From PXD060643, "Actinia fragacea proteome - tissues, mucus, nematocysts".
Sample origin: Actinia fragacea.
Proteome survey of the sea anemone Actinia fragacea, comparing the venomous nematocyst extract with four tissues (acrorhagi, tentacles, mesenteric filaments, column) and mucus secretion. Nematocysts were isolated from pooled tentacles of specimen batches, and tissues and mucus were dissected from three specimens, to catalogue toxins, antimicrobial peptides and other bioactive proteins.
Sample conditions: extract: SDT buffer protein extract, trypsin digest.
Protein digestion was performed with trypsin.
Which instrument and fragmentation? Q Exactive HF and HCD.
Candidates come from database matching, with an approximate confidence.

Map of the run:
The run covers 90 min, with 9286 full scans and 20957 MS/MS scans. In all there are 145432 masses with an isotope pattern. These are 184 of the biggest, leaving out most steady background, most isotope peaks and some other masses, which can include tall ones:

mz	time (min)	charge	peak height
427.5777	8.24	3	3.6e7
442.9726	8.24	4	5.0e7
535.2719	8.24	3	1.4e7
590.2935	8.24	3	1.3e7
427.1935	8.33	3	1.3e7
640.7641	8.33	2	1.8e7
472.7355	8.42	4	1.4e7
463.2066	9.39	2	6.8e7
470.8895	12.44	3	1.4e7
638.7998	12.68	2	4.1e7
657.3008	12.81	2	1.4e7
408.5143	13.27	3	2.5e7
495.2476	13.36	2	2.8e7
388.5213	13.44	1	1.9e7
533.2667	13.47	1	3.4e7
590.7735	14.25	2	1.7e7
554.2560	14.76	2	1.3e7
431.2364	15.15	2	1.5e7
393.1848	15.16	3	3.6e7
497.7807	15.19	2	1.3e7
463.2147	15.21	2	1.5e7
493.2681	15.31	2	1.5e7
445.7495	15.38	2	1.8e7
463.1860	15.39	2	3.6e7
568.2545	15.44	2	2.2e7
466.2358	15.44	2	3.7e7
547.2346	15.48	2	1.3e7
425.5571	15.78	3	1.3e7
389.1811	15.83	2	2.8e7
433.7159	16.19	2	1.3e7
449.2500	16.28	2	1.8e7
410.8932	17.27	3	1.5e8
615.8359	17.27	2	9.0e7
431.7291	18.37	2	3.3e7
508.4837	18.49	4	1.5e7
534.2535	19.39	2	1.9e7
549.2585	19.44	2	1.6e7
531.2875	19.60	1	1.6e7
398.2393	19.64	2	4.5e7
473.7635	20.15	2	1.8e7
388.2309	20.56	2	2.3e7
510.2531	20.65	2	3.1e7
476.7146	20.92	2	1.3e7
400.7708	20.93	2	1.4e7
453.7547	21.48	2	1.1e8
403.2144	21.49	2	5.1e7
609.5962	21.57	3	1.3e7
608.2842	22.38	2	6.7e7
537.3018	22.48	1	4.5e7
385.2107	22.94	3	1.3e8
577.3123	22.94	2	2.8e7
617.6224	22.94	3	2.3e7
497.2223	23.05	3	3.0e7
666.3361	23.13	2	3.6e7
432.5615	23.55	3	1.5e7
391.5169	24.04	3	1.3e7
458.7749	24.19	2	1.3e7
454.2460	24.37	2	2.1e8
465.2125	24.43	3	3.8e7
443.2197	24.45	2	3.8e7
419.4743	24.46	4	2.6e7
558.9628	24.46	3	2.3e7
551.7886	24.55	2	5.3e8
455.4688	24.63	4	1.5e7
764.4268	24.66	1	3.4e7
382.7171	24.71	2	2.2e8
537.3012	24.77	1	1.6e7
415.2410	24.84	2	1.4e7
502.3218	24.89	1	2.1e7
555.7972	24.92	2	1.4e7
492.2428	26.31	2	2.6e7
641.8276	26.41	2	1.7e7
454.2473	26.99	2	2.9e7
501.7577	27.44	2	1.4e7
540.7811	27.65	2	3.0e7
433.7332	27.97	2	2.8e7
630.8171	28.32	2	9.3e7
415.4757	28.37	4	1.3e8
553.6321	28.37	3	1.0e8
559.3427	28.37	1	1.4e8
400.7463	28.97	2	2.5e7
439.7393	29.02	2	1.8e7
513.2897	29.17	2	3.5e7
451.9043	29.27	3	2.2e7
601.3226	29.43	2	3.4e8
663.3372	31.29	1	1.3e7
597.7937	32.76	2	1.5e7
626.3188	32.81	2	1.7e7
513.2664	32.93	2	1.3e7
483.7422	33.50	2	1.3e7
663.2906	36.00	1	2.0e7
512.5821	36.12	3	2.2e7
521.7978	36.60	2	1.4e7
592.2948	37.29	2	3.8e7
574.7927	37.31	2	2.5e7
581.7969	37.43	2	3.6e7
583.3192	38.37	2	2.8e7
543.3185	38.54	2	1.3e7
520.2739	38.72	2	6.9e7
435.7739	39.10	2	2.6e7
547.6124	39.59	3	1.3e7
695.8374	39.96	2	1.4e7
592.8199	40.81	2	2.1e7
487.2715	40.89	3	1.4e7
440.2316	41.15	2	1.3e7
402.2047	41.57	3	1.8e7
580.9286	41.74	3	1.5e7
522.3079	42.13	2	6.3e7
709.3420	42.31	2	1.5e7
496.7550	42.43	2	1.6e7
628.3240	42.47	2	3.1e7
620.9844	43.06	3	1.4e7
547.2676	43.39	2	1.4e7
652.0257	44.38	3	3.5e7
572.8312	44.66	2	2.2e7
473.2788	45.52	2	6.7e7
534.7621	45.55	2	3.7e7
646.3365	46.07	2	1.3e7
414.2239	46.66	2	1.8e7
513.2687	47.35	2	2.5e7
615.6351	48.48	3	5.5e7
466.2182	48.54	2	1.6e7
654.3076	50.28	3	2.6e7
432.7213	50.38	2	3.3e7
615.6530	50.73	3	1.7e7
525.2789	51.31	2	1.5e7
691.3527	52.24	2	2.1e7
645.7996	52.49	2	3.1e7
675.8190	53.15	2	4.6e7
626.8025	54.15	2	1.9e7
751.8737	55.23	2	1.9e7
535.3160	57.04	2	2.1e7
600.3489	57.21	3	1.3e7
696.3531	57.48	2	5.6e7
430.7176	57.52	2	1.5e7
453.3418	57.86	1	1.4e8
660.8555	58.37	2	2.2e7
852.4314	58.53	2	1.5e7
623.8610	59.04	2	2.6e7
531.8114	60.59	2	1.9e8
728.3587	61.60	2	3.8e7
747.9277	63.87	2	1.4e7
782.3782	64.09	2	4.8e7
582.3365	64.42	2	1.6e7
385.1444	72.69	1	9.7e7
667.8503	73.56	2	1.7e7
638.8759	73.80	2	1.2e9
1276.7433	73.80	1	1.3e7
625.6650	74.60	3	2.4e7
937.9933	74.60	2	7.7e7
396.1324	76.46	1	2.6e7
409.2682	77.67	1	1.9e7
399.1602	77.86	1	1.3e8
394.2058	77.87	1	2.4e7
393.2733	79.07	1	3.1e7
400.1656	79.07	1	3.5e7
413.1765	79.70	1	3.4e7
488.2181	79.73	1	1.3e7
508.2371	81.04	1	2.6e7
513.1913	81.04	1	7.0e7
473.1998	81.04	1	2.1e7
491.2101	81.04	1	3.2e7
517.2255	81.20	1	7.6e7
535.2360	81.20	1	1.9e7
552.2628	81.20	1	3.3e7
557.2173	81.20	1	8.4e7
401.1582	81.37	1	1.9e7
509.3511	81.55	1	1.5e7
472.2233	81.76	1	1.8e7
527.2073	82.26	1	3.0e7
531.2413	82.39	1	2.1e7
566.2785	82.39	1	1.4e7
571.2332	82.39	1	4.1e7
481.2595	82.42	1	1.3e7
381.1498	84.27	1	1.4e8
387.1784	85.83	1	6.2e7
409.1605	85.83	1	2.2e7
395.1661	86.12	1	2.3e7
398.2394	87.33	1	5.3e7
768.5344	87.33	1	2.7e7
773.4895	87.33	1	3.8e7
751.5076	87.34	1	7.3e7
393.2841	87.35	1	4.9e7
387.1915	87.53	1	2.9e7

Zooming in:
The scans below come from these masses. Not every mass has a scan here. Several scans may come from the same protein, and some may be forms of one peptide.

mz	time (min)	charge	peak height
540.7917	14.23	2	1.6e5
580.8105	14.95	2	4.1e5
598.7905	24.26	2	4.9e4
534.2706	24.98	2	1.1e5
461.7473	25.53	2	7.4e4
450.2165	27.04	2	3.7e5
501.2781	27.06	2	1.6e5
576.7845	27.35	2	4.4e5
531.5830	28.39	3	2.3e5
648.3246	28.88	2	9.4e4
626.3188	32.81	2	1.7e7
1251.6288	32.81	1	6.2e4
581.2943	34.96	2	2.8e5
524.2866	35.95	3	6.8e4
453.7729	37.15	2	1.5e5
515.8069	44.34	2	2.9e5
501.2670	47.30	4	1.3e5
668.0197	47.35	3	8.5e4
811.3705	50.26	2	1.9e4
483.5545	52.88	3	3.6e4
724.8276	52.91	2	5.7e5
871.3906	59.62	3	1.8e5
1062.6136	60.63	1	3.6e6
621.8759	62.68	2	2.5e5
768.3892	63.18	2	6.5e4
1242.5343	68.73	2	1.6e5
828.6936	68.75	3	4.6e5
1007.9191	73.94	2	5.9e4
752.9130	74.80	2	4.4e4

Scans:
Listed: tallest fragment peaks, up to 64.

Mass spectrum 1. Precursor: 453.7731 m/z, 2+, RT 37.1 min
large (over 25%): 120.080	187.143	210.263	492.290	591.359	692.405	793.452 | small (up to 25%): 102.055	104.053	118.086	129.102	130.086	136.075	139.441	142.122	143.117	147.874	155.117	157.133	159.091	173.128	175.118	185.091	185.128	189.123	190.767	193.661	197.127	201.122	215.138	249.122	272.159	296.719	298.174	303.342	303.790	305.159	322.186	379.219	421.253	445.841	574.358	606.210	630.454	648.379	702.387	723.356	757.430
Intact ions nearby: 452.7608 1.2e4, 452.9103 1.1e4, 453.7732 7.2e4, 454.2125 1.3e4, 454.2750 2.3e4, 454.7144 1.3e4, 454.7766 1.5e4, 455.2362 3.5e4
Candidate: ITTVAVFR
P(correct): 99%
Protein: Di-N-acetylchitobiase (LOC116293825, A0A6P8HN95, Actinia tenebrosa)
Fragment matches:
| m/z | ion |
|---|---|
| 175.118 | y1 |
| 322.186 | y2 |
| 421.253 | y3 |
| 492.290 | y4 |
| 591.359 | y5 |
| 692.405 | y6 |
| 793.452 | y7 |
| 215.138 | b2 |
| 305.159 | y2-NH3 |
| 197.127 | b2-H2O |
| 298.174 | b3-H2O |
| 187.143 | a2 |
| 173.128 | int. TV-CO |
| 201.122 | int. TV |
| 272.159 | int. TVA |
| 120.080 | imm F |

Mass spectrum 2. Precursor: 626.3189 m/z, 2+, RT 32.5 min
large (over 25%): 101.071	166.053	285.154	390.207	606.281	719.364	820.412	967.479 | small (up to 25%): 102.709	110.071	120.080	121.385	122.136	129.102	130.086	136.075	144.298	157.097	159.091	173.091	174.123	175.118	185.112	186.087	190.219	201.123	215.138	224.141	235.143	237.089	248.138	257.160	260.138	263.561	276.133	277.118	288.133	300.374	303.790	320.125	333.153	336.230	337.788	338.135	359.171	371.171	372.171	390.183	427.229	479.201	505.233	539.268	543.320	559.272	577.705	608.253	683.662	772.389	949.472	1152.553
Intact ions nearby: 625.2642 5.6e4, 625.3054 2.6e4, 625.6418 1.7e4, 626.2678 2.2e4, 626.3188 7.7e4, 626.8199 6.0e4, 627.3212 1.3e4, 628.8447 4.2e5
Candidate: VGQFTLTDSQR
P(correct): 99%
Protein: Calmodulin-like protein 12 (LOC116305655, A0A6P8IVY0, Actinia tenebrosa)
Fragment matches:
| m/z | ion |
|---|---|
| 175.118 | y1 |
| 390.207 | y3 |
| 505.233 | y4 |
| 606.281 | y5 |
| 719.364 | y6 |
| 820.412 | y7 |
| 967.479 | y8 |
| 1152.553 | y10 |
| 157.097 | b2 |
| 285.154 | b3 |
| 539.268 | y9-H2O(2+) |
| 129.102 | a2 |
| 257.160 | a3 |
| 186.087 | int. GQ |
| 215.138 | int. TL |
| 248.138 | int. QF-CO |
| 276.133 | int. QF |
| 333.153 | int. GQF |
| 101.071 | imm Q |
| 120.080 | imm F |

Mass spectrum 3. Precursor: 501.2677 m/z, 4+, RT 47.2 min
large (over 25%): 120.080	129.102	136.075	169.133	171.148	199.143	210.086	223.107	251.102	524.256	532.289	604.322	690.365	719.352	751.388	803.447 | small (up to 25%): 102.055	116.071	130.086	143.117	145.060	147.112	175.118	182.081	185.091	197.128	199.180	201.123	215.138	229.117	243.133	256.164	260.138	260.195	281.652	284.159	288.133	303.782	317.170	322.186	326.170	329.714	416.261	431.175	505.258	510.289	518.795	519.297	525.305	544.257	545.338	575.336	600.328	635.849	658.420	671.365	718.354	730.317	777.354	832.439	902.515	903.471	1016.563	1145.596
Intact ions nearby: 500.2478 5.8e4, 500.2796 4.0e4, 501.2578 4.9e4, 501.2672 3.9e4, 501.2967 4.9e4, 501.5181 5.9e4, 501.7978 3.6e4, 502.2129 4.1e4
Candidate: GKQEFAPVELAIDVDKDK
P(correct): 99%
Protein: Titin-like isoform X3 (LOC116288075, A0A6P8HDK5, Actinia tenebrosa)
Fragment matches:
| m/z | ion |
|---|---|
| 147.112 | y1 |
| 505.258 | y4 |
| 604.322 | y5 |
| 719.352 | y6 |
| 832.439 | y7 |
| 903.471 | y8 |
| 1016.563 | y9 |
| 1145.596 | y10 |
| 671.365 | y12(2+) |
| 129.102 | y1-H2O |
| 130.086 | y1-NH3 |
| 102.055 | imm E |
| 120.080 | imm F |

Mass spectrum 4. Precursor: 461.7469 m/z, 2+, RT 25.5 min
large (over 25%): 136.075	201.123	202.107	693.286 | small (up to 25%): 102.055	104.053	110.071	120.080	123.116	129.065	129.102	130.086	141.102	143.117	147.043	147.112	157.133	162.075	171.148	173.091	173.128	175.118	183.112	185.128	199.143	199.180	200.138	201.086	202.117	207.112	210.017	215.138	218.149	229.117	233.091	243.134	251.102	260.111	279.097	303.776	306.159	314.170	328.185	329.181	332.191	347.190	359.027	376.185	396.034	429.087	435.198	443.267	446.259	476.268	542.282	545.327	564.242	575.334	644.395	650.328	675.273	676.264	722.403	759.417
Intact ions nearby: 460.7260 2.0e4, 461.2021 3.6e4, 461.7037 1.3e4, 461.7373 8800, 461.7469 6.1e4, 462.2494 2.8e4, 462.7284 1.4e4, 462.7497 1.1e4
Candidate: YDVVVEAK
P(correct): 99%
Protein: Titin-like isoform X3 (LOC116288075, A0A6P8HDK5, Actinia tenebrosa)
Fragment matches:
| m/z | ion |
|---|---|
| 147.112 | y1 |
| 218.149 | y2 |
| 347.190 | y3 |
| 446.259 | y4 |
| 545.327 | y5 |
| 644.395 | y6 |
| 759.417 | y7 |
| 279.097 | b2 |
| 129.102 | y1-H2O |
| 130.086 | y1-NH3 |
| 200.138 | y2-H2O |
| 201.123 | y2-NH3 |
| 329.181 | y3-H2O |
| 251.102 | a2 |
| 171.148 | int. VV-CO |
| 173.091 | int. EA-CO |
| 199.143 | int. VV |
| 201.086 | int. EA |
| 229.117 | int. VE |
| 314.170 | int. DVV |
| 328.185 | int. VVE |
| 102.055 | imm E |
| 136.075 | imm Y |

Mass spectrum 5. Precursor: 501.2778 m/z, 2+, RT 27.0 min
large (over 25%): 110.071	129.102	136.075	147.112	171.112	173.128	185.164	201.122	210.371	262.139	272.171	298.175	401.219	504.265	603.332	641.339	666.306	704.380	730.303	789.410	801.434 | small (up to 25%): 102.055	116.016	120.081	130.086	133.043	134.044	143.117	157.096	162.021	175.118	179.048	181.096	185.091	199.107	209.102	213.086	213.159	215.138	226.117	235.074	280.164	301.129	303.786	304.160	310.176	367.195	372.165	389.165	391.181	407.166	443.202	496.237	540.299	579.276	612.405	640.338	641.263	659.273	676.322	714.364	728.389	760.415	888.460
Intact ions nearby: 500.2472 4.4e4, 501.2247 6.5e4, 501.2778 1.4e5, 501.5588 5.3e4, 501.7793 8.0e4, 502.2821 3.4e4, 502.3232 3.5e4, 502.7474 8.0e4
Candidate: ISPTVIEDK
P(correct): 99%
Protein: Titin-like isoform X3 (LOC116288075, A0A6P8HDK5, Actinia tenebrosa)
Fragment matches:
| m/z | ion |
|---|---|
| 147.112 | y1 |
| 262.139 | y2 |
| 391.181 | y3 |
| 504.265 | y4 |
| 603.332 | y5 |
| 704.380 | y6 |
| 801.434 | y7 |
| 401.219 | y7(2+) |
| 888.460 | y8 |
| 201.122 | b2 |
| 298.175 | b3 |
| 129.102 | y1-H2O |
| 130.086 | y1-NH3 |
| 280.164 | b3-H2O |
| 173.128 | a2 |
| 540.299 | int. PTVIE |
| 102.055 | imm E |

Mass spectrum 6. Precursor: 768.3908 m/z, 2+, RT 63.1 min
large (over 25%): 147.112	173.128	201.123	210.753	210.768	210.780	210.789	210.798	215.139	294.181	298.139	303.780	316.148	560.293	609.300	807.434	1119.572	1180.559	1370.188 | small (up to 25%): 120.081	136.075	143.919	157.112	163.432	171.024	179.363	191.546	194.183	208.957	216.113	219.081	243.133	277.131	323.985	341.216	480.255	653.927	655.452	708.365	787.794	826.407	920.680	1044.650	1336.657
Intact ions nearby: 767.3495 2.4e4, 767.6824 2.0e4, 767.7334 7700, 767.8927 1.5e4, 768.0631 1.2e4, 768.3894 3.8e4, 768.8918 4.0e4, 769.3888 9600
Candidate: ISDTPSQVVEWFK
P(correct): 99%
Protein: Titin-like isoform X3 (LOC116288075, A0A6P8HDK5, Actinia tenebrosa)
Fragment matches:
| m/z | ion |
|---|---|
| 147.112 | y1 |
| 294.181 | y2 |
| 480.255 | y3 |
| 609.300 | y4 |
| 708.365 | y5 |
| 807.434 | y6 |
| 1119.572 | y9 |
| 560.293 | y9(2+) |
| 201.123 | b2 |
| 316.148 | b3 |
| 298.139 | b3-H2O |
| 173.128 | a2 |
| 120.081 | imm F |

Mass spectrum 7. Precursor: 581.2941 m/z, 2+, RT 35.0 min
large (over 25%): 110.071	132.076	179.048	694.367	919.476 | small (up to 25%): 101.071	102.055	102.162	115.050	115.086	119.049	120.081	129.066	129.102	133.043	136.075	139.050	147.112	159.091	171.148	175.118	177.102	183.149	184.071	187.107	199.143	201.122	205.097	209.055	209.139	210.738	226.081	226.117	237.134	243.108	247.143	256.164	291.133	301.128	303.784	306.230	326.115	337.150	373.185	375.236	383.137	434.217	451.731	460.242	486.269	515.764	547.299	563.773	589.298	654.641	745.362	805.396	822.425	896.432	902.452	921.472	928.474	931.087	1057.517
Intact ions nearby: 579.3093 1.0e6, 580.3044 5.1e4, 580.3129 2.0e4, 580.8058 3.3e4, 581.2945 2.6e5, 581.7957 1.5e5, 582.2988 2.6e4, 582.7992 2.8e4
Candidate: NQPQFIQMR
P(correct): 99%
Protein: UV excision repair protein RAD23 (LOC116298505, A0A6P8I2V1, Actinia tenebrosa)
Fragment matches:
| m/z | ion |
|---|---|
| 175.118 | y1 |
| 434.217 | y3 |
| 547.299 | y4 |
| 694.367 | y5 |
| 822.425 | y6 |
| 919.476 | y7 |
| 460.242 | y7(2+) |
| 243.108 | b2 |
| 805.396 | y6-NH3 |
| 902.452 | y7-NH3 |
| 451.731 | y7-NH3(2+) |
| 226.081 | b2-NH3 |
| 226.117 | int. QP |
| 373.185 | int. PQF |
| 486.269 | int. PQFI |
| 745.362 | int. PQFIQM |
| 101.071 | imm Q |
| 120.081 | imm F |

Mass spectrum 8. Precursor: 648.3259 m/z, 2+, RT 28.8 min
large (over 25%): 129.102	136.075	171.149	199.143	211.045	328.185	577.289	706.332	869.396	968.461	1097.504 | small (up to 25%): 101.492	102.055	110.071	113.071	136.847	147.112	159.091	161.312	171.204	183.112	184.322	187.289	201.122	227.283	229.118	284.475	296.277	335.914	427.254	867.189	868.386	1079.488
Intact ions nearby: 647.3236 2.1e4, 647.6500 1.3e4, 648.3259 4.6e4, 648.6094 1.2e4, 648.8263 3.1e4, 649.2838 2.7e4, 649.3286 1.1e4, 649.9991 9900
Candidate: VVEVYESESVR
P(correct): 99%
Protein: Titin-like isoform X3 (LOC116288075, A0A6P8HDK5, Actinia tenebrosa)
Fragment matches:
| m/z | ion |
|---|---|
| 577.289 | y5 |
| 706.332 | y6 |
| 869.396 | y7 |
| 968.461 | y8 |
| 1097.504 | y9 |
| 199.143 | b2 |
| 328.185 | b3 |
| 427.254 | b4 |
| 1079.488 | y9-H2O |
| 171.149 | a2 |
| 201.122 | int. VE-CO |
| 229.118 | int. VE |
| 102.055 | imm E |
| 136.075 | imm Y |

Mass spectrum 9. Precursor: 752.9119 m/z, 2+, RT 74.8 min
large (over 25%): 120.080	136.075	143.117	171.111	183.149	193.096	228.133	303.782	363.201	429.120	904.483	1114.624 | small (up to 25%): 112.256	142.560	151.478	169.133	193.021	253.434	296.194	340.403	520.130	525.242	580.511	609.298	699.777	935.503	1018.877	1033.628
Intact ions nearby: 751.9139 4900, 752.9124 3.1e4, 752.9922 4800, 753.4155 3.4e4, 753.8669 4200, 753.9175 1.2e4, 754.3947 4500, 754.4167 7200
Candidate: VAGYPLPVVEWFK
P(correct): 90%
Protein: Titin-like isoform X3 (LOC116288075, A0A6P8HDK5, Actinia tenebrosa)
Fragment matches:
| m/z | ion |
|---|---|
| 609.298 | y4 |
| 904.483 | y7 |
| 1114.624 | y9 |
| 171.111 | b2 |
| 228.133 | b3 |
| 143.117 | a2 |
| 296.194 | int. PVV |
| 120.080 | imm F |
| 136.075 | imm Y |

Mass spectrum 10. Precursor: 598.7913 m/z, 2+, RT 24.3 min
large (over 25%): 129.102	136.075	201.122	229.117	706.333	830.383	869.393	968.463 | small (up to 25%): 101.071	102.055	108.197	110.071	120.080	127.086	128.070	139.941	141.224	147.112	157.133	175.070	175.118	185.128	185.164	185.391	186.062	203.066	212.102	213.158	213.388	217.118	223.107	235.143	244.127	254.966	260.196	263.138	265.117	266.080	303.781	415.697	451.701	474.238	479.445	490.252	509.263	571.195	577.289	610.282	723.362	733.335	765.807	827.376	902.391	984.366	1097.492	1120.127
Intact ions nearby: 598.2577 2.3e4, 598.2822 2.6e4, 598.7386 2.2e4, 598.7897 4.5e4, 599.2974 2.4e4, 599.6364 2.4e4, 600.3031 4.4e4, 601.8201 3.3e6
Against scan 8, this peptide measures about 99.07 Da lighter. Recurring here: scan 8's y5, y6, y7, y8 and y9. Moved by the same mass: that scan's b3 to 229.117 (b2 here).
Candidate: VEVYESESVR
P(correct): 99%
Protein: Titin-like isoform X3 (LOC116288075, A0A6P8HDK5, Actinia tenebrosa)
Fragment matches:
| m/z | ion |
|---|---|
| 175.118 | y1 |
| 490.252 | y4 |
| 577.289 | y5 |
| 706.333 | y6 |
| 869.393 | y7 |
| 968.463 | y8 |
| 1097.492 | y9 |
| 229.117 | b2 |
| 201.122 | a2 |
| 235.143 | int. VY-CO |
| 263.138 | int. VY |
| 102.055 | imm E |
| 136.075 | imm Y |

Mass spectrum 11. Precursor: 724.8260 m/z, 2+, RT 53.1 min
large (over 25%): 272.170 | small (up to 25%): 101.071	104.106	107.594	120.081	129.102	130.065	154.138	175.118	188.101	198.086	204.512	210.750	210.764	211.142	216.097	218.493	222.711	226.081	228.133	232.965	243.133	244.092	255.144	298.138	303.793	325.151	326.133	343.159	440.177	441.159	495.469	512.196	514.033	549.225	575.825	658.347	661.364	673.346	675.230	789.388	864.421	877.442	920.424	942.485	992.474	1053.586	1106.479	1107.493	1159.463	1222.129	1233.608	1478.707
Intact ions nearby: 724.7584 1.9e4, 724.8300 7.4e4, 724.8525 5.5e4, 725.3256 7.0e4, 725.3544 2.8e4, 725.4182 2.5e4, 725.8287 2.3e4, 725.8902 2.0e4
Candidate: QDVDAMMSLADPR
P(correct): 99%
Protein: Calmodulin-like protein 12 (LOC116305655, A0A6P8IVY0, Actinia tenebrosa)
Fragment matches:
| m/z | ion |
|---|---|
| 175.118 | y1 |
| 272.170 | y2 |
| 658.347 | y6 |
| 789.388 | y7 |
| 920.424 | y8 |
| 244.092 | b2 |
| 343.159 | b3 |
| 255.144 | y2-NH3 |
| 226.081 | b2-H2O |
| 325.151 | b3-H2O |
| 326.133 | b3-NH3 |
| 440.177 | b4-H2O |
| 441.159 | b4-NH3 |
| 512.196 | b5-NH3 |
| 1159.463 | b11-H2O |
| 101.071 | a1 |
| 216.097 | a2 |

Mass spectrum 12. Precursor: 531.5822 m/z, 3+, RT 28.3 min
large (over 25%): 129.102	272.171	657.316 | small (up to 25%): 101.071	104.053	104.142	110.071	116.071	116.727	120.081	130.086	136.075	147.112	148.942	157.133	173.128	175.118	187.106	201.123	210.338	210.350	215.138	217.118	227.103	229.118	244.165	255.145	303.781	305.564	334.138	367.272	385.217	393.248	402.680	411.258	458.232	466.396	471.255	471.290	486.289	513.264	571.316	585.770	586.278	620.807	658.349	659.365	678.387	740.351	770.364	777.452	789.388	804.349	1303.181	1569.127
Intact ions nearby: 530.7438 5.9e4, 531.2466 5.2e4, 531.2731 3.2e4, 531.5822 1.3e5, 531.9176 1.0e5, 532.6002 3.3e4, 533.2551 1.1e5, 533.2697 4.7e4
Against scan 11, the neutral mass is about 144.09 Da heavier. The peaks in common include scan 11's y1, y2, y6 and y7.
Candidate: KQDVDAM(ox)MSLADPR
P(correct): 99%
Protein: Calmodulin-like protein 12 (LOC116305655, A0A6P8IVY0, Actinia tenebrosa)
Fragment matches:
| m/z | ion |
|---|---|
| 175.118 | y1 |
| 272.171 | y2 |
| 458.232 | y4 |
| 571.316 | y5 |
| 658.349 | y6 |
| 789.388 | y7 |
| 471.255 | b4 |
| 586.278 | b5 |
| 657.316 | b6 |
| 804.349 | b7 |
| 402.680 | b7(2+) |
| 255.145 | y2-NH3 |
| 120.081 | b2-H2O(2+) |
| 740.351 | b7-CH4SO |
| 173.128 | int. SL-CO |
| 201.123 | int. SL |
| 101.071 | imm Q |
| 104.053 | imm M |

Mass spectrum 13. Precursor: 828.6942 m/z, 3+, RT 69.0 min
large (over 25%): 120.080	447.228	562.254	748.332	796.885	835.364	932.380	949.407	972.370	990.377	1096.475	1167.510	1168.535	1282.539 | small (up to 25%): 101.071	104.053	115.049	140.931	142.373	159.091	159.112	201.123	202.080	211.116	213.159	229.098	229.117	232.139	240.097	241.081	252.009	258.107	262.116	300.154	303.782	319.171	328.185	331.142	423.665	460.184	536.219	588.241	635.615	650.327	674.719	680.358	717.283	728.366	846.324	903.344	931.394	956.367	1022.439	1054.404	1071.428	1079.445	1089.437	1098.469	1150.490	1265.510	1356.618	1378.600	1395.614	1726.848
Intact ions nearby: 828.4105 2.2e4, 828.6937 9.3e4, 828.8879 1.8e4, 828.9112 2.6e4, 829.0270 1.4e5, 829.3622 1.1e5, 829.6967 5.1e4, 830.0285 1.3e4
Candidate: MAQEQEEGSVLDAFNSWDQSGR
P(correct): 99%
Protein: Calmodulin-like protein 12 (LOC116305655, A0A6P8IVY0, Actinia tenebrosa)
Fragment matches:
| m/z | ion |
|---|---|
| 232.139 | y2 |
| 319.171 | y3 |
| 447.228 | y4 |
| 562.254 | y5 |
| 748.332 | y6 |
| 835.364 | y7 |
| 949.407 | y8 |
| 1096.475 | y9 |
| 1167.510 | y10 |
| 1282.539 | y11 |
| 1395.614 | y12 |
| 331.142 | b3 |
| 460.184 | b4 |
| 588.241 | b5 |
| 717.283 | b6 |
| 846.324 | b7 |
| 903.344 | b8 |
| 990.377 | b9 |
| 1089.437 | b10 |
| 931.394 | y8-H2O |
| 932.380 | y8-NH3 |
| 1079.445 | y9-NH3 |
| 1150.490 | y10-NH3 |
| 1265.510 | y11-NH3 |
| 1378.600 | y12-NH3 |
| 972.370 | b9-H2O |
| 1071.428 | b10-H2O |
| 201.123 | int. LD-CO |
| 202.080 | int. NS |
| 213.159 | int. VL |
| 229.117 | int. LD |
| 240.097 | int. QE-H2O |
| 258.107 | int. QE |
| 262.116 | int. FN |
| 300.154 | int. LDA |
| 328.185 | int. VLD |
| 101.071 | imm Q |
| 104.053 | imm M |
| 120.080 | imm F |
| 159.091 | imm W |

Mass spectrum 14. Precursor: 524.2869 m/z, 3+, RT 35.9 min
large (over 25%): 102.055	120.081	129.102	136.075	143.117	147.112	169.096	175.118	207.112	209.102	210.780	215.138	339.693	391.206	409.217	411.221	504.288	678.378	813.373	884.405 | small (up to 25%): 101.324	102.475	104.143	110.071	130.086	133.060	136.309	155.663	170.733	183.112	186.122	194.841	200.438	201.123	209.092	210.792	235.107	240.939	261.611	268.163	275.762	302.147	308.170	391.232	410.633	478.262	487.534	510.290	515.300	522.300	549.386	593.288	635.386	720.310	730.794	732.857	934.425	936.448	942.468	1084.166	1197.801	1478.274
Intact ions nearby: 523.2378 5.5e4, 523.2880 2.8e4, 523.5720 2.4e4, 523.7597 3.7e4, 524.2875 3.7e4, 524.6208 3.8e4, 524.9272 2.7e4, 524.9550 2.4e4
Candidate: AHVTIIEEPAVYTK
P(correct): 99%
Protein: Uncharacterized protein LOC116293891 (LOC116293891, A0A6P8HQ75, Actinia tenebrosa)
Fragment matches:
| m/z | ion |
|---|---|
| 147.112 | y1 |
| 411.221 | y3 |
| 510.290 | y4 |
| 678.378 | y6 |
| 339.693 | y6(2+) |
| 209.102 | b2 |
| 308.170 | b3 |
| 409.217 | b4 |
| 522.300 | b5 |
| 635.386 | b6 |
| 129.102 | y1-H2O |
| 130.086 | y1-NH3 |
| 391.206 | b4-H2O |
| 504.288 | b5-H2O |
| 268.163 | int. PAV |
| 102.055 | imm E |
| 110.071 | imm H |
| 136.075 | imm Y |

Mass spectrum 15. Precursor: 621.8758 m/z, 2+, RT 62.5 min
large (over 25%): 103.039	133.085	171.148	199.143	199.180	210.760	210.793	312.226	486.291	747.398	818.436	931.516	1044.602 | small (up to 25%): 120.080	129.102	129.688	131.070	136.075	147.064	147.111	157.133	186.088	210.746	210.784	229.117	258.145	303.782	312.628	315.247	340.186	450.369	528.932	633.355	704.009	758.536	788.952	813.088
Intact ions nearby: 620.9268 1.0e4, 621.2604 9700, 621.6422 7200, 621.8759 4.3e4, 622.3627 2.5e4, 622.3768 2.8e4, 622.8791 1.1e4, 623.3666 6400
Candidate: VVLLANFPLEK
P(correct): 99%
Protein: Di-N-acetylchitobiase (LOC116293825, A0A6P8HN95, Actinia tenebrosa)
Fragment matches:
| m/z | ion |
|---|---|
| 147.111 | y1 |
| 486.291 | y4 |
| 633.355 | y5 |
| 747.398 | y6 |
| 818.436 | y7 |
| 931.516 | y8 |
| 1044.602 | y9 |
| 199.143 | b2 |
| 312.226 | b3 |
| 129.102 | y1-H2O |
| 258.145 | y2-H2O |
| 171.148 | a2 |
| 340.186 | int. PLE |
| 120.080 | imm F |

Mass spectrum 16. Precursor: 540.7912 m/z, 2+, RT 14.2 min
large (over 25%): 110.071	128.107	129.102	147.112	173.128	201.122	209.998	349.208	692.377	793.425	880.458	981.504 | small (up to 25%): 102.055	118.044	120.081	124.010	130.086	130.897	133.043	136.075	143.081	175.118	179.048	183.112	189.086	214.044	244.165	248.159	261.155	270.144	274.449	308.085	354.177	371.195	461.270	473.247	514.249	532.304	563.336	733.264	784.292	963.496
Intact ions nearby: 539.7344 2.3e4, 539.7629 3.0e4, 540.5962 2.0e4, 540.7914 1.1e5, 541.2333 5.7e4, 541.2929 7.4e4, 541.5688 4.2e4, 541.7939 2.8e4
Candidate: VTSTETITTK
P(correct): 99%
Protein: a variant or close relative of Titin-like isoform X3 (LOC116288075, A0A6P8HDK5, Actinia tenebrosa)
Fragment matches:
| m/z | ion |
|---|---|
| 147.112 | y1 |
| 248.159 | y2 |
| 349.208 | y3 |
| 563.336 | y5 |
| 692.377 | y6 |
| 793.425 | y7 |
| 880.458 | y8 |
| 981.504 | y9 |
| 201.122 | b2 |
| 129.102 | y1-H2O |
| 130.086 | y1-NH3 |
| 963.496 | y9-H2O |
| 183.112 | b2-H2O |
| 270.144 | b3-H2O |
| 371.195 | b4-H2O |
| 173.128 | a2 |
| 189.086 | int. TS |
| 102.055 | imm E |

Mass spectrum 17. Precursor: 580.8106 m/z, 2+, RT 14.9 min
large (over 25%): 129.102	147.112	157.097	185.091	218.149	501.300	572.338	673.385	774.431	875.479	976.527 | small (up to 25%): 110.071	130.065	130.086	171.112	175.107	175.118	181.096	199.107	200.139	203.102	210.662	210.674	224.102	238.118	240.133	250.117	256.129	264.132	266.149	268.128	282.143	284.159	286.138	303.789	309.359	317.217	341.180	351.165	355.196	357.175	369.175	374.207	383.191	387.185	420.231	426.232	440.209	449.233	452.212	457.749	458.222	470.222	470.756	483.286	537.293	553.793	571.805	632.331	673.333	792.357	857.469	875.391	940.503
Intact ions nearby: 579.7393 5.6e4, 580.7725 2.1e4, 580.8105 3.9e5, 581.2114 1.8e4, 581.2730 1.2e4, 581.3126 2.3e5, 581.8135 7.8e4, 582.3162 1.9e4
Candidate: SPTTTTAPSVAK
P(correct): 99%
Protein: Titin-like isoform X3 (LOC116288075, A0A6P8HDK5, Actinia tenebrosa)
Fragment matches:
| m/z | ion |
|---|---|
| 147.112 | y1 |
| 218.149 | y2 |
| 317.217 | y3 |
| 501.300 | y5 |
| 572.338 | y6 |
| 673.385 | y7 |
| 774.431 | y8 |
| 875.479 | y9 |
| 976.527 | y10 |
| 537.293 | y11(2+) |
| 185.091 | b2 |
| 286.138 | b3 |
| 387.185 | b4 |
| 129.102 | y1-H2O |
| 130.086 | y1-NH3 |
| 200.139 | y2-H2O |
| 483.286 | y5-H2O |
| 857.469 | y9-H2O |
| 268.128 | b3-H2O |
| 369.175 | b4-H2O |
| 470.222 | b5-H2O |
| 157.097 | a2 |
| 571.805 | precursor-H2O(2+) |
| 171.112 | int. VA |
| 175.107 | int. TT-CO |
| 181.096 | int. PT-H2O |
| 199.107 | int. PT |
| 203.102 | int. TT |
| 238.118 | int. APS-H2O |
| 256.129 | int. APS |
| 266.149 | int. PSV-H2O |
| 284.159 | int. PSV |
| 355.196 | int. APSV |
| 357.175 | int. TAPS |

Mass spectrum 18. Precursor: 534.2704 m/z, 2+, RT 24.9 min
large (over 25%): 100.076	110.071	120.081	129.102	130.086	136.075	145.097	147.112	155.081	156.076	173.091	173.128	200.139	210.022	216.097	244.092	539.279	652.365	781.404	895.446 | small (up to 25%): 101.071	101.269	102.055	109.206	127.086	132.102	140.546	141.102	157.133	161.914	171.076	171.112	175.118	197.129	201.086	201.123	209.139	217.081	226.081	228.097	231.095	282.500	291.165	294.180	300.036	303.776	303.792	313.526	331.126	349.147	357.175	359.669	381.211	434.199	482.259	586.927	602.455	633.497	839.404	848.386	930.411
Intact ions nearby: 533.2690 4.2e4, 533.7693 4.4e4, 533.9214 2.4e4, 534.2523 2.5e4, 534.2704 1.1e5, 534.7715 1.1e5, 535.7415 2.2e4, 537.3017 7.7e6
Candidate: ATNELGTSFK
P(correct): 99%
Protein: a variant or close relative of Titin-like isoform X3 (LOC116288075, A0A6P8HDK5, Actinia tenebrosa)
Fragment matches:
| m/z | ion |
|---|---|
| 147.112 | y1 |
| 294.180 | y2 |
| 381.211 | y3 |
| 482.259 | y4 |
| 539.279 | y5 |
| 652.365 | y6 |
| 781.404 | y7 |
| 895.446 | y8 |
| 173.091 | b2 |
| 129.102 | y1-H2O |
| 130.086 | y1-NH3 |
| 155.081 | b2-H2O |
| 145.097 | a2 |
| 357.175 | int. NEL |
| 102.055 | imm E |
| 120.081 | imm F |

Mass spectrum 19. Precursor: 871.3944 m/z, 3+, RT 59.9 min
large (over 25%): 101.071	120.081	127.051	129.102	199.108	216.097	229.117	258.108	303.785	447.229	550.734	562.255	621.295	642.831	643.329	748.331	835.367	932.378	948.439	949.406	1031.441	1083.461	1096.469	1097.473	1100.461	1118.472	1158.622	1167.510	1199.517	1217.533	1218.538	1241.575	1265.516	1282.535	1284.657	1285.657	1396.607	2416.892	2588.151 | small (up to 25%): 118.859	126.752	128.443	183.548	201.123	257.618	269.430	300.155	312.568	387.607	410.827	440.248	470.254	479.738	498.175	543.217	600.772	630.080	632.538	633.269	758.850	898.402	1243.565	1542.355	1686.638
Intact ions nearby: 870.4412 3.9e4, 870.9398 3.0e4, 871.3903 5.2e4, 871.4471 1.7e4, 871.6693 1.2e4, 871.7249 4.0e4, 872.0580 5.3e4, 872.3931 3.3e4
Relative to scan 13, the neutral mass is about 128.10 Da heavier. Recurring here: scan 13's y4, y5, y6, y7, y8, y9, y10 and y11. Moved by the same mass: scan 13's b8 to 1031.441 (b9 here), b9 to 1118.472 (b10 here), b10 to 1217.533 (b11 here).
Candidate: KMAQEQEEGSVLDAFNSWDQSGR
P(correct): 99%
Protein: Calmodulin-like protein 12 (LOC116305655, A0A6P8IVY0, Actinia tenebrosa)
Fragment matches:
| m/z | ion |
|---|---|
| 447.229 | y4 |
| 562.255 | y5 |
| 748.331 | y6 |
| 835.367 | y7 |
| 949.406 | y8 |
| 1096.469 | y9 |
| 1167.510 | y10 |
| 1282.535 | y11 |
| 1031.441 | b9 |
| 1118.472 | b10 |
| 1217.533 | b11 |
| 758.850 | b14(2+) |
| 1083.461 | b19(2+) |
| 932.378 | y8-NH3 |
| 1265.516 | y11-NH3 |
| 633.269 | y11-NH3(2+) |
| 1100.461 | b10-H2O |
| 550.734 | b10-H2O(2+) |
| 1199.517 | b11-H2O |
| 201.123 | int. LD-CO |
| 216.097 | int. QS |
| 229.117 | int. LD |
| 258.108 | int. QE |
| 300.155 | int. LDA |
| 101.071 | imm Q |
| 120.081 | imm F |
| 1097.473 | y9 M+1 |
| 1218.538 | b11 M+1 |

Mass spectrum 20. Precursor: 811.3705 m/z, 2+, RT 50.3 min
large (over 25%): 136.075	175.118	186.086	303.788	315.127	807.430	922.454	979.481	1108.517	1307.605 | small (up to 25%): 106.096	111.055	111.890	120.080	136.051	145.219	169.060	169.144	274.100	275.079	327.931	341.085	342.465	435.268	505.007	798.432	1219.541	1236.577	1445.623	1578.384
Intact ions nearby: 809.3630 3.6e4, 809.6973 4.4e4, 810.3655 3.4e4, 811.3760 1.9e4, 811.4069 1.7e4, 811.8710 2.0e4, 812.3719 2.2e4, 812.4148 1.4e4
Candidate: GQEAQEGN(deam)GSLDFLR
P(correct): 99%
Protein: UV excision repair protein RAD23 (LOC116298505, A0A6P8I2V1, Actinia tenebrosa)
Fragment matches:
| m/z | ion |
|---|---|
| 175.118 | y1 |
| 435.268 | y3 |
| 807.430 | y7 |
| 922.454 | y8 |
| 979.481 | y9 |
| 1108.517 | y10 |
| 1236.577 | y11 |
| 1307.605 | y12 |
| 186.086 | b2 |
| 315.127 | b3 |
| 1219.541 | y11-NH3 |
| 169.060 | b2-NH3 |
| 120.080 | imm F |

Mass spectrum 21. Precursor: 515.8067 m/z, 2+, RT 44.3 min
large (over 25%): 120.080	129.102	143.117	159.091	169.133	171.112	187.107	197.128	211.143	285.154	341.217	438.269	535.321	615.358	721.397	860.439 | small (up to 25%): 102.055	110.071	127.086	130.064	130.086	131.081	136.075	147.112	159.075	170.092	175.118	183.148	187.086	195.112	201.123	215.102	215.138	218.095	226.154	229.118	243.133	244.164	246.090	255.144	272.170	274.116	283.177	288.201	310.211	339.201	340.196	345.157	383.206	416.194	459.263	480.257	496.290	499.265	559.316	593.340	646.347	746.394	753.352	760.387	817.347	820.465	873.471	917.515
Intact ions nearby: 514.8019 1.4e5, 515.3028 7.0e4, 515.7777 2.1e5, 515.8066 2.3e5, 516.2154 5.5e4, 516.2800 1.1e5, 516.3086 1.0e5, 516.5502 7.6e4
Candidate: LPVWPPPPK
P(correct): 99%
Protein: Titin-like isoform X3 (LOC116288075, A0A6P8HDK5, Actinia tenebrosa)
Fragment matches:
| m/z | ion |
|---|---|
| 147.112 | y1 |
| 244.164 | y2 |
| 341.217 | y3 |
| 438.269 | y4 |
| 535.321 | y5 |
| 721.397 | y6 |
| 820.465 | y7 |
| 917.515 | y8 |
| 459.263 | y8(2+) |
| 211.143 | b2 |
| 310.211 | b3 |
| 496.290 | b4 |
| 593.340 | b5 |
| 129.102 | y1-H2O |
| 130.086 | y1-NH3 |
| 226.154 | y2-H2O |
| 183.148 | a2 |
| 383.206 | int. PVW |
| 480.257 | int. PVWP |
| 159.091 | imm W |

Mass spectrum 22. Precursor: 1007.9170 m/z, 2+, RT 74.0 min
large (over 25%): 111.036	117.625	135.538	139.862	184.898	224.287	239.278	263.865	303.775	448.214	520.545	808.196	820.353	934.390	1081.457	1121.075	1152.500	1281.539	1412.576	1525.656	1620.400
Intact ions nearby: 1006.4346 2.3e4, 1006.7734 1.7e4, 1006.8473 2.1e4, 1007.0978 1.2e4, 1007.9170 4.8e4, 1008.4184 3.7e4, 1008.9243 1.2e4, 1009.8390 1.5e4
Candidate: GSESEIMEAFNAWDSEGR
P(correct): 90%
Protein: Calmodulin-like protein 12 (LOC116305655, A0A6P8IVY0, Actinia tenebrosa)
Fragment matches:
| m/z | ion |
|---|---|
| 448.214 | y4 |
| 820.353 | y7 |
| 1152.500 | y10 |
| 1281.539 | y11 |
| 1412.576 | y12 |
| 1525.656 | y13 |
| 934.390 | b9 |
| 1081.457 | b10 |

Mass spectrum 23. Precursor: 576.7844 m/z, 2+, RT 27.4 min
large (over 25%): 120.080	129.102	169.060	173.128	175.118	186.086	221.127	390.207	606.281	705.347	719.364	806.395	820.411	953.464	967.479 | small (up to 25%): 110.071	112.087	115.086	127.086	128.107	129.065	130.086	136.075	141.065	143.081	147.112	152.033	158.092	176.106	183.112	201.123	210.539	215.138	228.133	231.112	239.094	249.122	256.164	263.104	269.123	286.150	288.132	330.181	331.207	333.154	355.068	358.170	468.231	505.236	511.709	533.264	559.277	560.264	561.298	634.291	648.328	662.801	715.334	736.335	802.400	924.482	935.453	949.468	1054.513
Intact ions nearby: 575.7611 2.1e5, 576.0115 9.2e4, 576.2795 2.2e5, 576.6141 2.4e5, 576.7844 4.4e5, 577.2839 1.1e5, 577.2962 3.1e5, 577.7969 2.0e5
Compared with scan 2, this peptide measures about 99.07 Da lighter. Recurring here: that scan's y1, y3, y4, y5, y6, y7 and y8. Shifted by that mass: that scan's b3 to 186.086 (b2 here).
Candidate: GQFTLTDSQR
P(correct): 99%
Protein: Calmodulin-like protein 12 (LOC116305655, A0A6P8IVY0, Actinia tenebrosa)
Fragment matches:
| m/z | ion |
|---|---|
| 175.118 | y1 |
| 390.207 | y3 |
| 505.236 | y4 |
| 606.281 | y5 |
| 719.364 | y6 |
| 820.411 | y7 |
| 967.479 | y8 |
| 186.086 | b2 |
| 333.154 | b3 |
| 648.328 | b6 |
| 286.150 | y2-NH3 |
| 802.400 | y7-H2O |
| 949.468 | y8-H2O |
| 169.060 | b2-NH3 |
| 158.092 | a2 |
| 215.138 | int. TL |
| 221.127 | int. FT-CO |
| 231.112 | int. FT-H2O |
| 249.122 | int. FT |
| 112.087 | imm R-NH3 |
| 120.080 | imm F |

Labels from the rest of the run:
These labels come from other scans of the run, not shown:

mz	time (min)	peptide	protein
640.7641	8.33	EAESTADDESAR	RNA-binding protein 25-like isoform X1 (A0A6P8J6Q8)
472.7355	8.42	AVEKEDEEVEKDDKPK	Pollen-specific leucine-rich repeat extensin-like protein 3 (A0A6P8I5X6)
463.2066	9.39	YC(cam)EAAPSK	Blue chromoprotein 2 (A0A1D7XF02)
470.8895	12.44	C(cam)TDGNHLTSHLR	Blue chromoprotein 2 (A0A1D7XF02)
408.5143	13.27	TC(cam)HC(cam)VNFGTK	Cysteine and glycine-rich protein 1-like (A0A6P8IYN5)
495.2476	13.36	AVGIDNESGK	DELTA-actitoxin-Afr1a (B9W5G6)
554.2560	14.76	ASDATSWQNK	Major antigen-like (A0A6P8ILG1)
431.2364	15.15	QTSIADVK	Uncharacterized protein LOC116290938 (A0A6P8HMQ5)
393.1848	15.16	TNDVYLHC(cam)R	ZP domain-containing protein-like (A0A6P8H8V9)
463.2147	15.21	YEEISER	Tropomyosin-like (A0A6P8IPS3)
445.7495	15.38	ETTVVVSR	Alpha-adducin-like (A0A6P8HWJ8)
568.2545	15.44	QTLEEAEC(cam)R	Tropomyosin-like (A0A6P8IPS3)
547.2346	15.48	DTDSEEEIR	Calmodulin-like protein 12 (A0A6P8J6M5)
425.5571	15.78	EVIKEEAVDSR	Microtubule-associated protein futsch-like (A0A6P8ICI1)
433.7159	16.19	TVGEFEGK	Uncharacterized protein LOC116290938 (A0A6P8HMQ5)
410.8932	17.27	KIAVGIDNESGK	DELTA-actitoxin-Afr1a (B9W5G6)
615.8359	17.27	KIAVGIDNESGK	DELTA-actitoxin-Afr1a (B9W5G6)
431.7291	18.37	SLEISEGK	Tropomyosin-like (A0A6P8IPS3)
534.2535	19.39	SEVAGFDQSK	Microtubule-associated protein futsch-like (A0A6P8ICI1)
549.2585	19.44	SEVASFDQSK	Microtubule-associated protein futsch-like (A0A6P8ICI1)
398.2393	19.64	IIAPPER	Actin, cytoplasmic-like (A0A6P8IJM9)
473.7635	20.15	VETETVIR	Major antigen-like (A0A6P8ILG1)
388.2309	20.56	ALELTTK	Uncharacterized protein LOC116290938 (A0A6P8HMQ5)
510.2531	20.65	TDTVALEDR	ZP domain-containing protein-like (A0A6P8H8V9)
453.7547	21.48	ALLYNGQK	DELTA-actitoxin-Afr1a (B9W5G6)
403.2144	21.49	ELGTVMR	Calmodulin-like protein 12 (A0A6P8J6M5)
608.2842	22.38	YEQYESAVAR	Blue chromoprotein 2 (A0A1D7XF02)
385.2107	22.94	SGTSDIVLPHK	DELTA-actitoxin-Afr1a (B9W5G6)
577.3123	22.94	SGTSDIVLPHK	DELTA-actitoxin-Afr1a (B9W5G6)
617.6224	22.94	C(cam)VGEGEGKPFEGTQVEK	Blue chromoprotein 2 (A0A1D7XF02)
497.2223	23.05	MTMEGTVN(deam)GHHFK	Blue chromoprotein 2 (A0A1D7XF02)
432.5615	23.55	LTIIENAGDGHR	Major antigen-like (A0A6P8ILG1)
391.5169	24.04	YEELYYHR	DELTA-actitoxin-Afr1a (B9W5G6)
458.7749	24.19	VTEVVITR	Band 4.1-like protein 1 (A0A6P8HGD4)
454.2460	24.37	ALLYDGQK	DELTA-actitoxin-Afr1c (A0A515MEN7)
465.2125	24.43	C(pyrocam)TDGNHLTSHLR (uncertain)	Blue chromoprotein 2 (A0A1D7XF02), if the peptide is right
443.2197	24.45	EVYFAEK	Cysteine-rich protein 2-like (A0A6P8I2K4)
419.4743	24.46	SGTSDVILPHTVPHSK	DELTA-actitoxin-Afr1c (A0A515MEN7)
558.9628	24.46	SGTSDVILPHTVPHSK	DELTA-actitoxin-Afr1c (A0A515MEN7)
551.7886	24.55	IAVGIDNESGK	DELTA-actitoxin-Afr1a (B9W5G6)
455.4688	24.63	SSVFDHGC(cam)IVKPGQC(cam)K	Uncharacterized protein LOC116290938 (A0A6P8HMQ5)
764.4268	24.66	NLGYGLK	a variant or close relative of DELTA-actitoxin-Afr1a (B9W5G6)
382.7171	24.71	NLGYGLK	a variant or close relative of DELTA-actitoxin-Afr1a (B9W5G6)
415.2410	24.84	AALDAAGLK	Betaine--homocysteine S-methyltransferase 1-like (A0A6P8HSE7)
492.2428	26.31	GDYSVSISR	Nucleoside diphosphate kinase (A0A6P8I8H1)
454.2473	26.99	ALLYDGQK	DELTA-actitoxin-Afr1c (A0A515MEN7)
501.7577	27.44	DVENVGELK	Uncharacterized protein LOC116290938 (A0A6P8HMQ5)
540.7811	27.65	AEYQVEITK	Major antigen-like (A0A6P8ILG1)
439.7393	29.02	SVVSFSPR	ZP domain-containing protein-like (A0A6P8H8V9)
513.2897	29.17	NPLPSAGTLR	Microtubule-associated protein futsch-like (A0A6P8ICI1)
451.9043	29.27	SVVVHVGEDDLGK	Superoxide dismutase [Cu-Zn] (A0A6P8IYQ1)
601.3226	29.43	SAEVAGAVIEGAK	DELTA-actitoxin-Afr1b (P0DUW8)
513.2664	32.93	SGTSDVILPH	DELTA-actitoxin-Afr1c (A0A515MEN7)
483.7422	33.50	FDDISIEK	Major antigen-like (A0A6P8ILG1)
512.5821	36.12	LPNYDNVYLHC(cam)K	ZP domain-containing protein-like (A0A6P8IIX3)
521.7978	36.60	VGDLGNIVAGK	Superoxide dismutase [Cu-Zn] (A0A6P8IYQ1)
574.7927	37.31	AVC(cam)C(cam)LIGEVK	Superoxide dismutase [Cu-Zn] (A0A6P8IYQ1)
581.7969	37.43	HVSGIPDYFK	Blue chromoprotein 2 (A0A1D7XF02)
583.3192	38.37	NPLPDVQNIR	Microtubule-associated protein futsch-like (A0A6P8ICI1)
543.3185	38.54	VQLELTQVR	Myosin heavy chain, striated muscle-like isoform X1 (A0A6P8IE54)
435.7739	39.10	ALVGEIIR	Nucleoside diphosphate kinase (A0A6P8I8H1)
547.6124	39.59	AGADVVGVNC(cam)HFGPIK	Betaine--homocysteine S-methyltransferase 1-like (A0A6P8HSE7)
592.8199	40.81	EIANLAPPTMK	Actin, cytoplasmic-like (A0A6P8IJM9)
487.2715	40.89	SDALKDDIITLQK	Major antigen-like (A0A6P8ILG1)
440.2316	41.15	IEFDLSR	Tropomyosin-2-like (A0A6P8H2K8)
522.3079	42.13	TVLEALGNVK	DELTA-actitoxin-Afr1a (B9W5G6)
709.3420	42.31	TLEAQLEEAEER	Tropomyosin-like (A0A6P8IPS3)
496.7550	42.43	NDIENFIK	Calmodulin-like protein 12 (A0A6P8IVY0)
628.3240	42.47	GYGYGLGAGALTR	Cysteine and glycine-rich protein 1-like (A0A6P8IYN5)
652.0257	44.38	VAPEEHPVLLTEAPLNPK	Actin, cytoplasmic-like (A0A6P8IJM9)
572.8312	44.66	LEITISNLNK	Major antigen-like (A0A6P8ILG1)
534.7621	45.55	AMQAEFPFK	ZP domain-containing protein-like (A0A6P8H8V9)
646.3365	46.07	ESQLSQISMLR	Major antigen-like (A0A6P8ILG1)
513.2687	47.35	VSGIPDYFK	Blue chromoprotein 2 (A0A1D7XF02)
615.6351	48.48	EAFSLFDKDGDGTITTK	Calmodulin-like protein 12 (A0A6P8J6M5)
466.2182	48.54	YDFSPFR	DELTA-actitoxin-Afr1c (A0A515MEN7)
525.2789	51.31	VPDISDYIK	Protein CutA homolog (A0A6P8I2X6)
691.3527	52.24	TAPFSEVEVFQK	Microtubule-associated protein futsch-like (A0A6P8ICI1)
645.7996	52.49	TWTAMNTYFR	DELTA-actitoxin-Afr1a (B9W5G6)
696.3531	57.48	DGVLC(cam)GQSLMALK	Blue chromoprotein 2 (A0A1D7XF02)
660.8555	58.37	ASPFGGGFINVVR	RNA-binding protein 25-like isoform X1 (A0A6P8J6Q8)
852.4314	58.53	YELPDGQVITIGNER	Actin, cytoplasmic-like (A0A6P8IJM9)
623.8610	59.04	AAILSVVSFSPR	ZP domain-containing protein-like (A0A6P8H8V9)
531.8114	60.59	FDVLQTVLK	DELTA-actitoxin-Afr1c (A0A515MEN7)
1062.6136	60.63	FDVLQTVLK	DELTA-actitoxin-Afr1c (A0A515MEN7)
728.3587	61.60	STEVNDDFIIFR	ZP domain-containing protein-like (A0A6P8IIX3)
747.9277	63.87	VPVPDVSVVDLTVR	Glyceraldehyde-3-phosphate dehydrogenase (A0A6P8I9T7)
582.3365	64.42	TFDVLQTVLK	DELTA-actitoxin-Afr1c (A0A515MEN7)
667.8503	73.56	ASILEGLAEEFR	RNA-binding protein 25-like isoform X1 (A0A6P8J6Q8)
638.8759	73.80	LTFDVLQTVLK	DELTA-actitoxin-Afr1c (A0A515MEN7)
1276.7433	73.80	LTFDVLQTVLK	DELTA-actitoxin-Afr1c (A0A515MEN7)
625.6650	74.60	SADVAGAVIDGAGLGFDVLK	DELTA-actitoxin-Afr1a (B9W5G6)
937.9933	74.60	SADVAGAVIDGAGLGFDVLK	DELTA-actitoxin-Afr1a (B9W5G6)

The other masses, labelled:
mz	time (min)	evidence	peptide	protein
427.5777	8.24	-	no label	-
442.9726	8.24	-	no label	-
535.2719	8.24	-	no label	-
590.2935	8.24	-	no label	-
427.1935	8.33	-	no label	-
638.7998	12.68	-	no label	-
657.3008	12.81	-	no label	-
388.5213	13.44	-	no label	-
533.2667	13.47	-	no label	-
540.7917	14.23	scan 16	VTSTETITTK	a variant or close relative of Titin-like isoform X3 (A0A6P8HDK5)
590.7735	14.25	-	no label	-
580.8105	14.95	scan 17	SPTTTTAPSVAK	Titin-like isoform X3 (A0A6P8HDK5)
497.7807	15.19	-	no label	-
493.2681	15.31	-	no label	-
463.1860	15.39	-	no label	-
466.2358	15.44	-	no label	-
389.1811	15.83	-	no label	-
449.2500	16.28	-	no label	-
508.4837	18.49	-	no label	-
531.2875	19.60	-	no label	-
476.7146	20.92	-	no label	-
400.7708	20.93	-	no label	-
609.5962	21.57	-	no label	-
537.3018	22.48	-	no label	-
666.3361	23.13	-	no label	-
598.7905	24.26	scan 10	VEVYESESVR	Titin-like isoform X3 (A0A6P8HDK5)
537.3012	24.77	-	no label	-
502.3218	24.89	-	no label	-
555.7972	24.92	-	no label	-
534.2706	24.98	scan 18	ATNELGTSFK	a variant or close relative of Titin-like isoform X3 (A0A6P8HDK5)
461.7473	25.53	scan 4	YDVVVEAK	Titin-like isoform X3 (A0A6P8HDK5)
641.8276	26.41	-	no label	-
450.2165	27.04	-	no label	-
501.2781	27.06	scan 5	ISPTVIEDK	Titin-like isoform X3 (A0A6P8HDK5)
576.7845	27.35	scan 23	GQFTLTDSQR	Calmodulin-like protein 12 (A0A6P8IVY0)
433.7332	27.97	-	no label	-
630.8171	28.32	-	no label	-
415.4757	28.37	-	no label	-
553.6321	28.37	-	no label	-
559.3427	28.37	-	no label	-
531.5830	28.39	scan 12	KQDVDAM(ox)MSLADPR	Calmodulin-like protein 12 (A0A6P8IVY0)
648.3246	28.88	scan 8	VVEVYESESVR	Titin-like isoform X3 (A0A6P8HDK5)
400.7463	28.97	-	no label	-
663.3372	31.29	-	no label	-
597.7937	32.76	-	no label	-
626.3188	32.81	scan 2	VGQFTLTDSQR	Calmodulin-like protein 12 (A0A6P8IVY0)
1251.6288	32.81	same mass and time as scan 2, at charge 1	VGQFTLTDSQR	Calmodulin-like protein 12 (A0A6P8IVY0)
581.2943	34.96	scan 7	NQPQFIQMR	UV excision repair protein RAD23 (A0A6P8I2V1)
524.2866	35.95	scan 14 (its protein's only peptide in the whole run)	AHVTIIEEPAVYTK	Uncharacterized protein LOC116293891 (A0A6P8HQ75) (rests on one peptide)
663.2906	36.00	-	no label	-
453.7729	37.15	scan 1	ITTVAVFR	Di-N-acetylchitobiase (A0A6P8HN95)
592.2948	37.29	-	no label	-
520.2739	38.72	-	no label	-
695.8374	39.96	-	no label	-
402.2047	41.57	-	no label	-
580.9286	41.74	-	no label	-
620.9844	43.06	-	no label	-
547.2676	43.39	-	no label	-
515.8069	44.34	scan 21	LPVWPPPPK	Titin-like isoform X3 (A0A6P8HDK5)
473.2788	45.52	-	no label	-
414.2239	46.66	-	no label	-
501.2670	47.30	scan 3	GKQEFAPVELAIDVDKDK	Titin-like isoform X3 (A0A6P8HDK5)
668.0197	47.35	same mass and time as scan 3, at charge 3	GKQEFAPVELAIDVDKDK	Titin-like isoform X3 (A0A6P8HDK5)
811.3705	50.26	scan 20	GQEAQEGN(deam)GSLDFLR	UV excision repair protein RAD23 (A0A6P8I2V1)
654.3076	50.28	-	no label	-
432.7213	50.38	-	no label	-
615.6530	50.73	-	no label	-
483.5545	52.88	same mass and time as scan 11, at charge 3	QDVDAMMSLADPR	Calmodulin-like protein 12 (A0A6P8IVY0)
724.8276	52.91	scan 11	QDVDAMMSLADPR	Calmodulin-like protein 12 (A0A6P8IVY0)
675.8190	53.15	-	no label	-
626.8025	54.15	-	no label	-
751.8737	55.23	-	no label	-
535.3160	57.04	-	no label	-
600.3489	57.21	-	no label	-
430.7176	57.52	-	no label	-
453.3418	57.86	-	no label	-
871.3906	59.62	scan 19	KMAQEQEEGSVLDAFNSWDQSGR	Calmodulin-like protein 12 (A0A6P8IVY0)
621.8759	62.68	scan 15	VVLLANFPLEK	Di-N-acetylchitobiase (A0A6P8HN95)
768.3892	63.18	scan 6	ISDTPSQVVEWFK	Titin-like isoform X3 (A0A6P8HDK5)
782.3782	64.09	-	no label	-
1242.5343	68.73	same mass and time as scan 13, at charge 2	MAQEQEEGSVLDAFNSWDQSGR	Calmodulin-like protein 12 (A0A6P8IVY0)
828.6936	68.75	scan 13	MAQEQEEGSVLDAFNSWDQSGR	Calmodulin-like protein 12 (A0A6P8IVY0)
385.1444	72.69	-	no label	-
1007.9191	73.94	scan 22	GSESEIMEAFNAWDSEGR	Calmodulin-like protein 12 (A0A6P8IVY0)
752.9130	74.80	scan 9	VAGYPLPVVEWFK	Titin-like isoform X3 (A0A6P8HDK5)
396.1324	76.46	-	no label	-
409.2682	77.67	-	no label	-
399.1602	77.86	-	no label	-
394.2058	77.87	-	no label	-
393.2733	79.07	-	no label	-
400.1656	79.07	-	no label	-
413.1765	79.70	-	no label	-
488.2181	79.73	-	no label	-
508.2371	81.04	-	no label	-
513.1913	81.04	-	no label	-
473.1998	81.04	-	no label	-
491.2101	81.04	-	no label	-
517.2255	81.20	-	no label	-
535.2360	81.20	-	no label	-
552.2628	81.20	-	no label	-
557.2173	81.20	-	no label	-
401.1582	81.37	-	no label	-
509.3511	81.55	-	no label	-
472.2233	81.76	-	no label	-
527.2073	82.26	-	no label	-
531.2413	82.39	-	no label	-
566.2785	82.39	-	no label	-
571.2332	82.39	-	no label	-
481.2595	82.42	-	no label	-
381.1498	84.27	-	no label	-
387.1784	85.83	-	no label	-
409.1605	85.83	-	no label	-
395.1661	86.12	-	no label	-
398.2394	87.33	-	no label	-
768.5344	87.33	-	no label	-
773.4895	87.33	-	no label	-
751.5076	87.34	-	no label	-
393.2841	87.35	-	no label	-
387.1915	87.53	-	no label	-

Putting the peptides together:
- Scans 1 and 15: 2 peptides of Di-N-acetylchitobiase (LOC116293825, A0A6P8HN95, Actinia tenebrosa). These scans cover residues 60-67 and 84-94 of its 379 residues.
- Scans 2, 11, 12, 13, 19, 22 and 23: 7 peptides of Calmodulin-like protein 12 (LOC116305655, A0A6P8IVY0, Actinia tenebrosa). These scans cover residues 2-12, 78-100, 261-278 and 299-312 of its 327 residues.
- Scans 3, 4, 5, 6, 8, 9, 10, 16, 17, 18 and 21: 11 peptides of Titin-like isoform X3 (LOC116288075, A0A6P8HDK5, Actinia tenebrosa) or of its close relatives.
- Scans 7 and 20: 2 peptides of UV excision repair protein RAD23 (LOC116298505, A0A6P8I2V1, Actinia tenebrosa). These scans cover residues 241-264 of its 397 residues.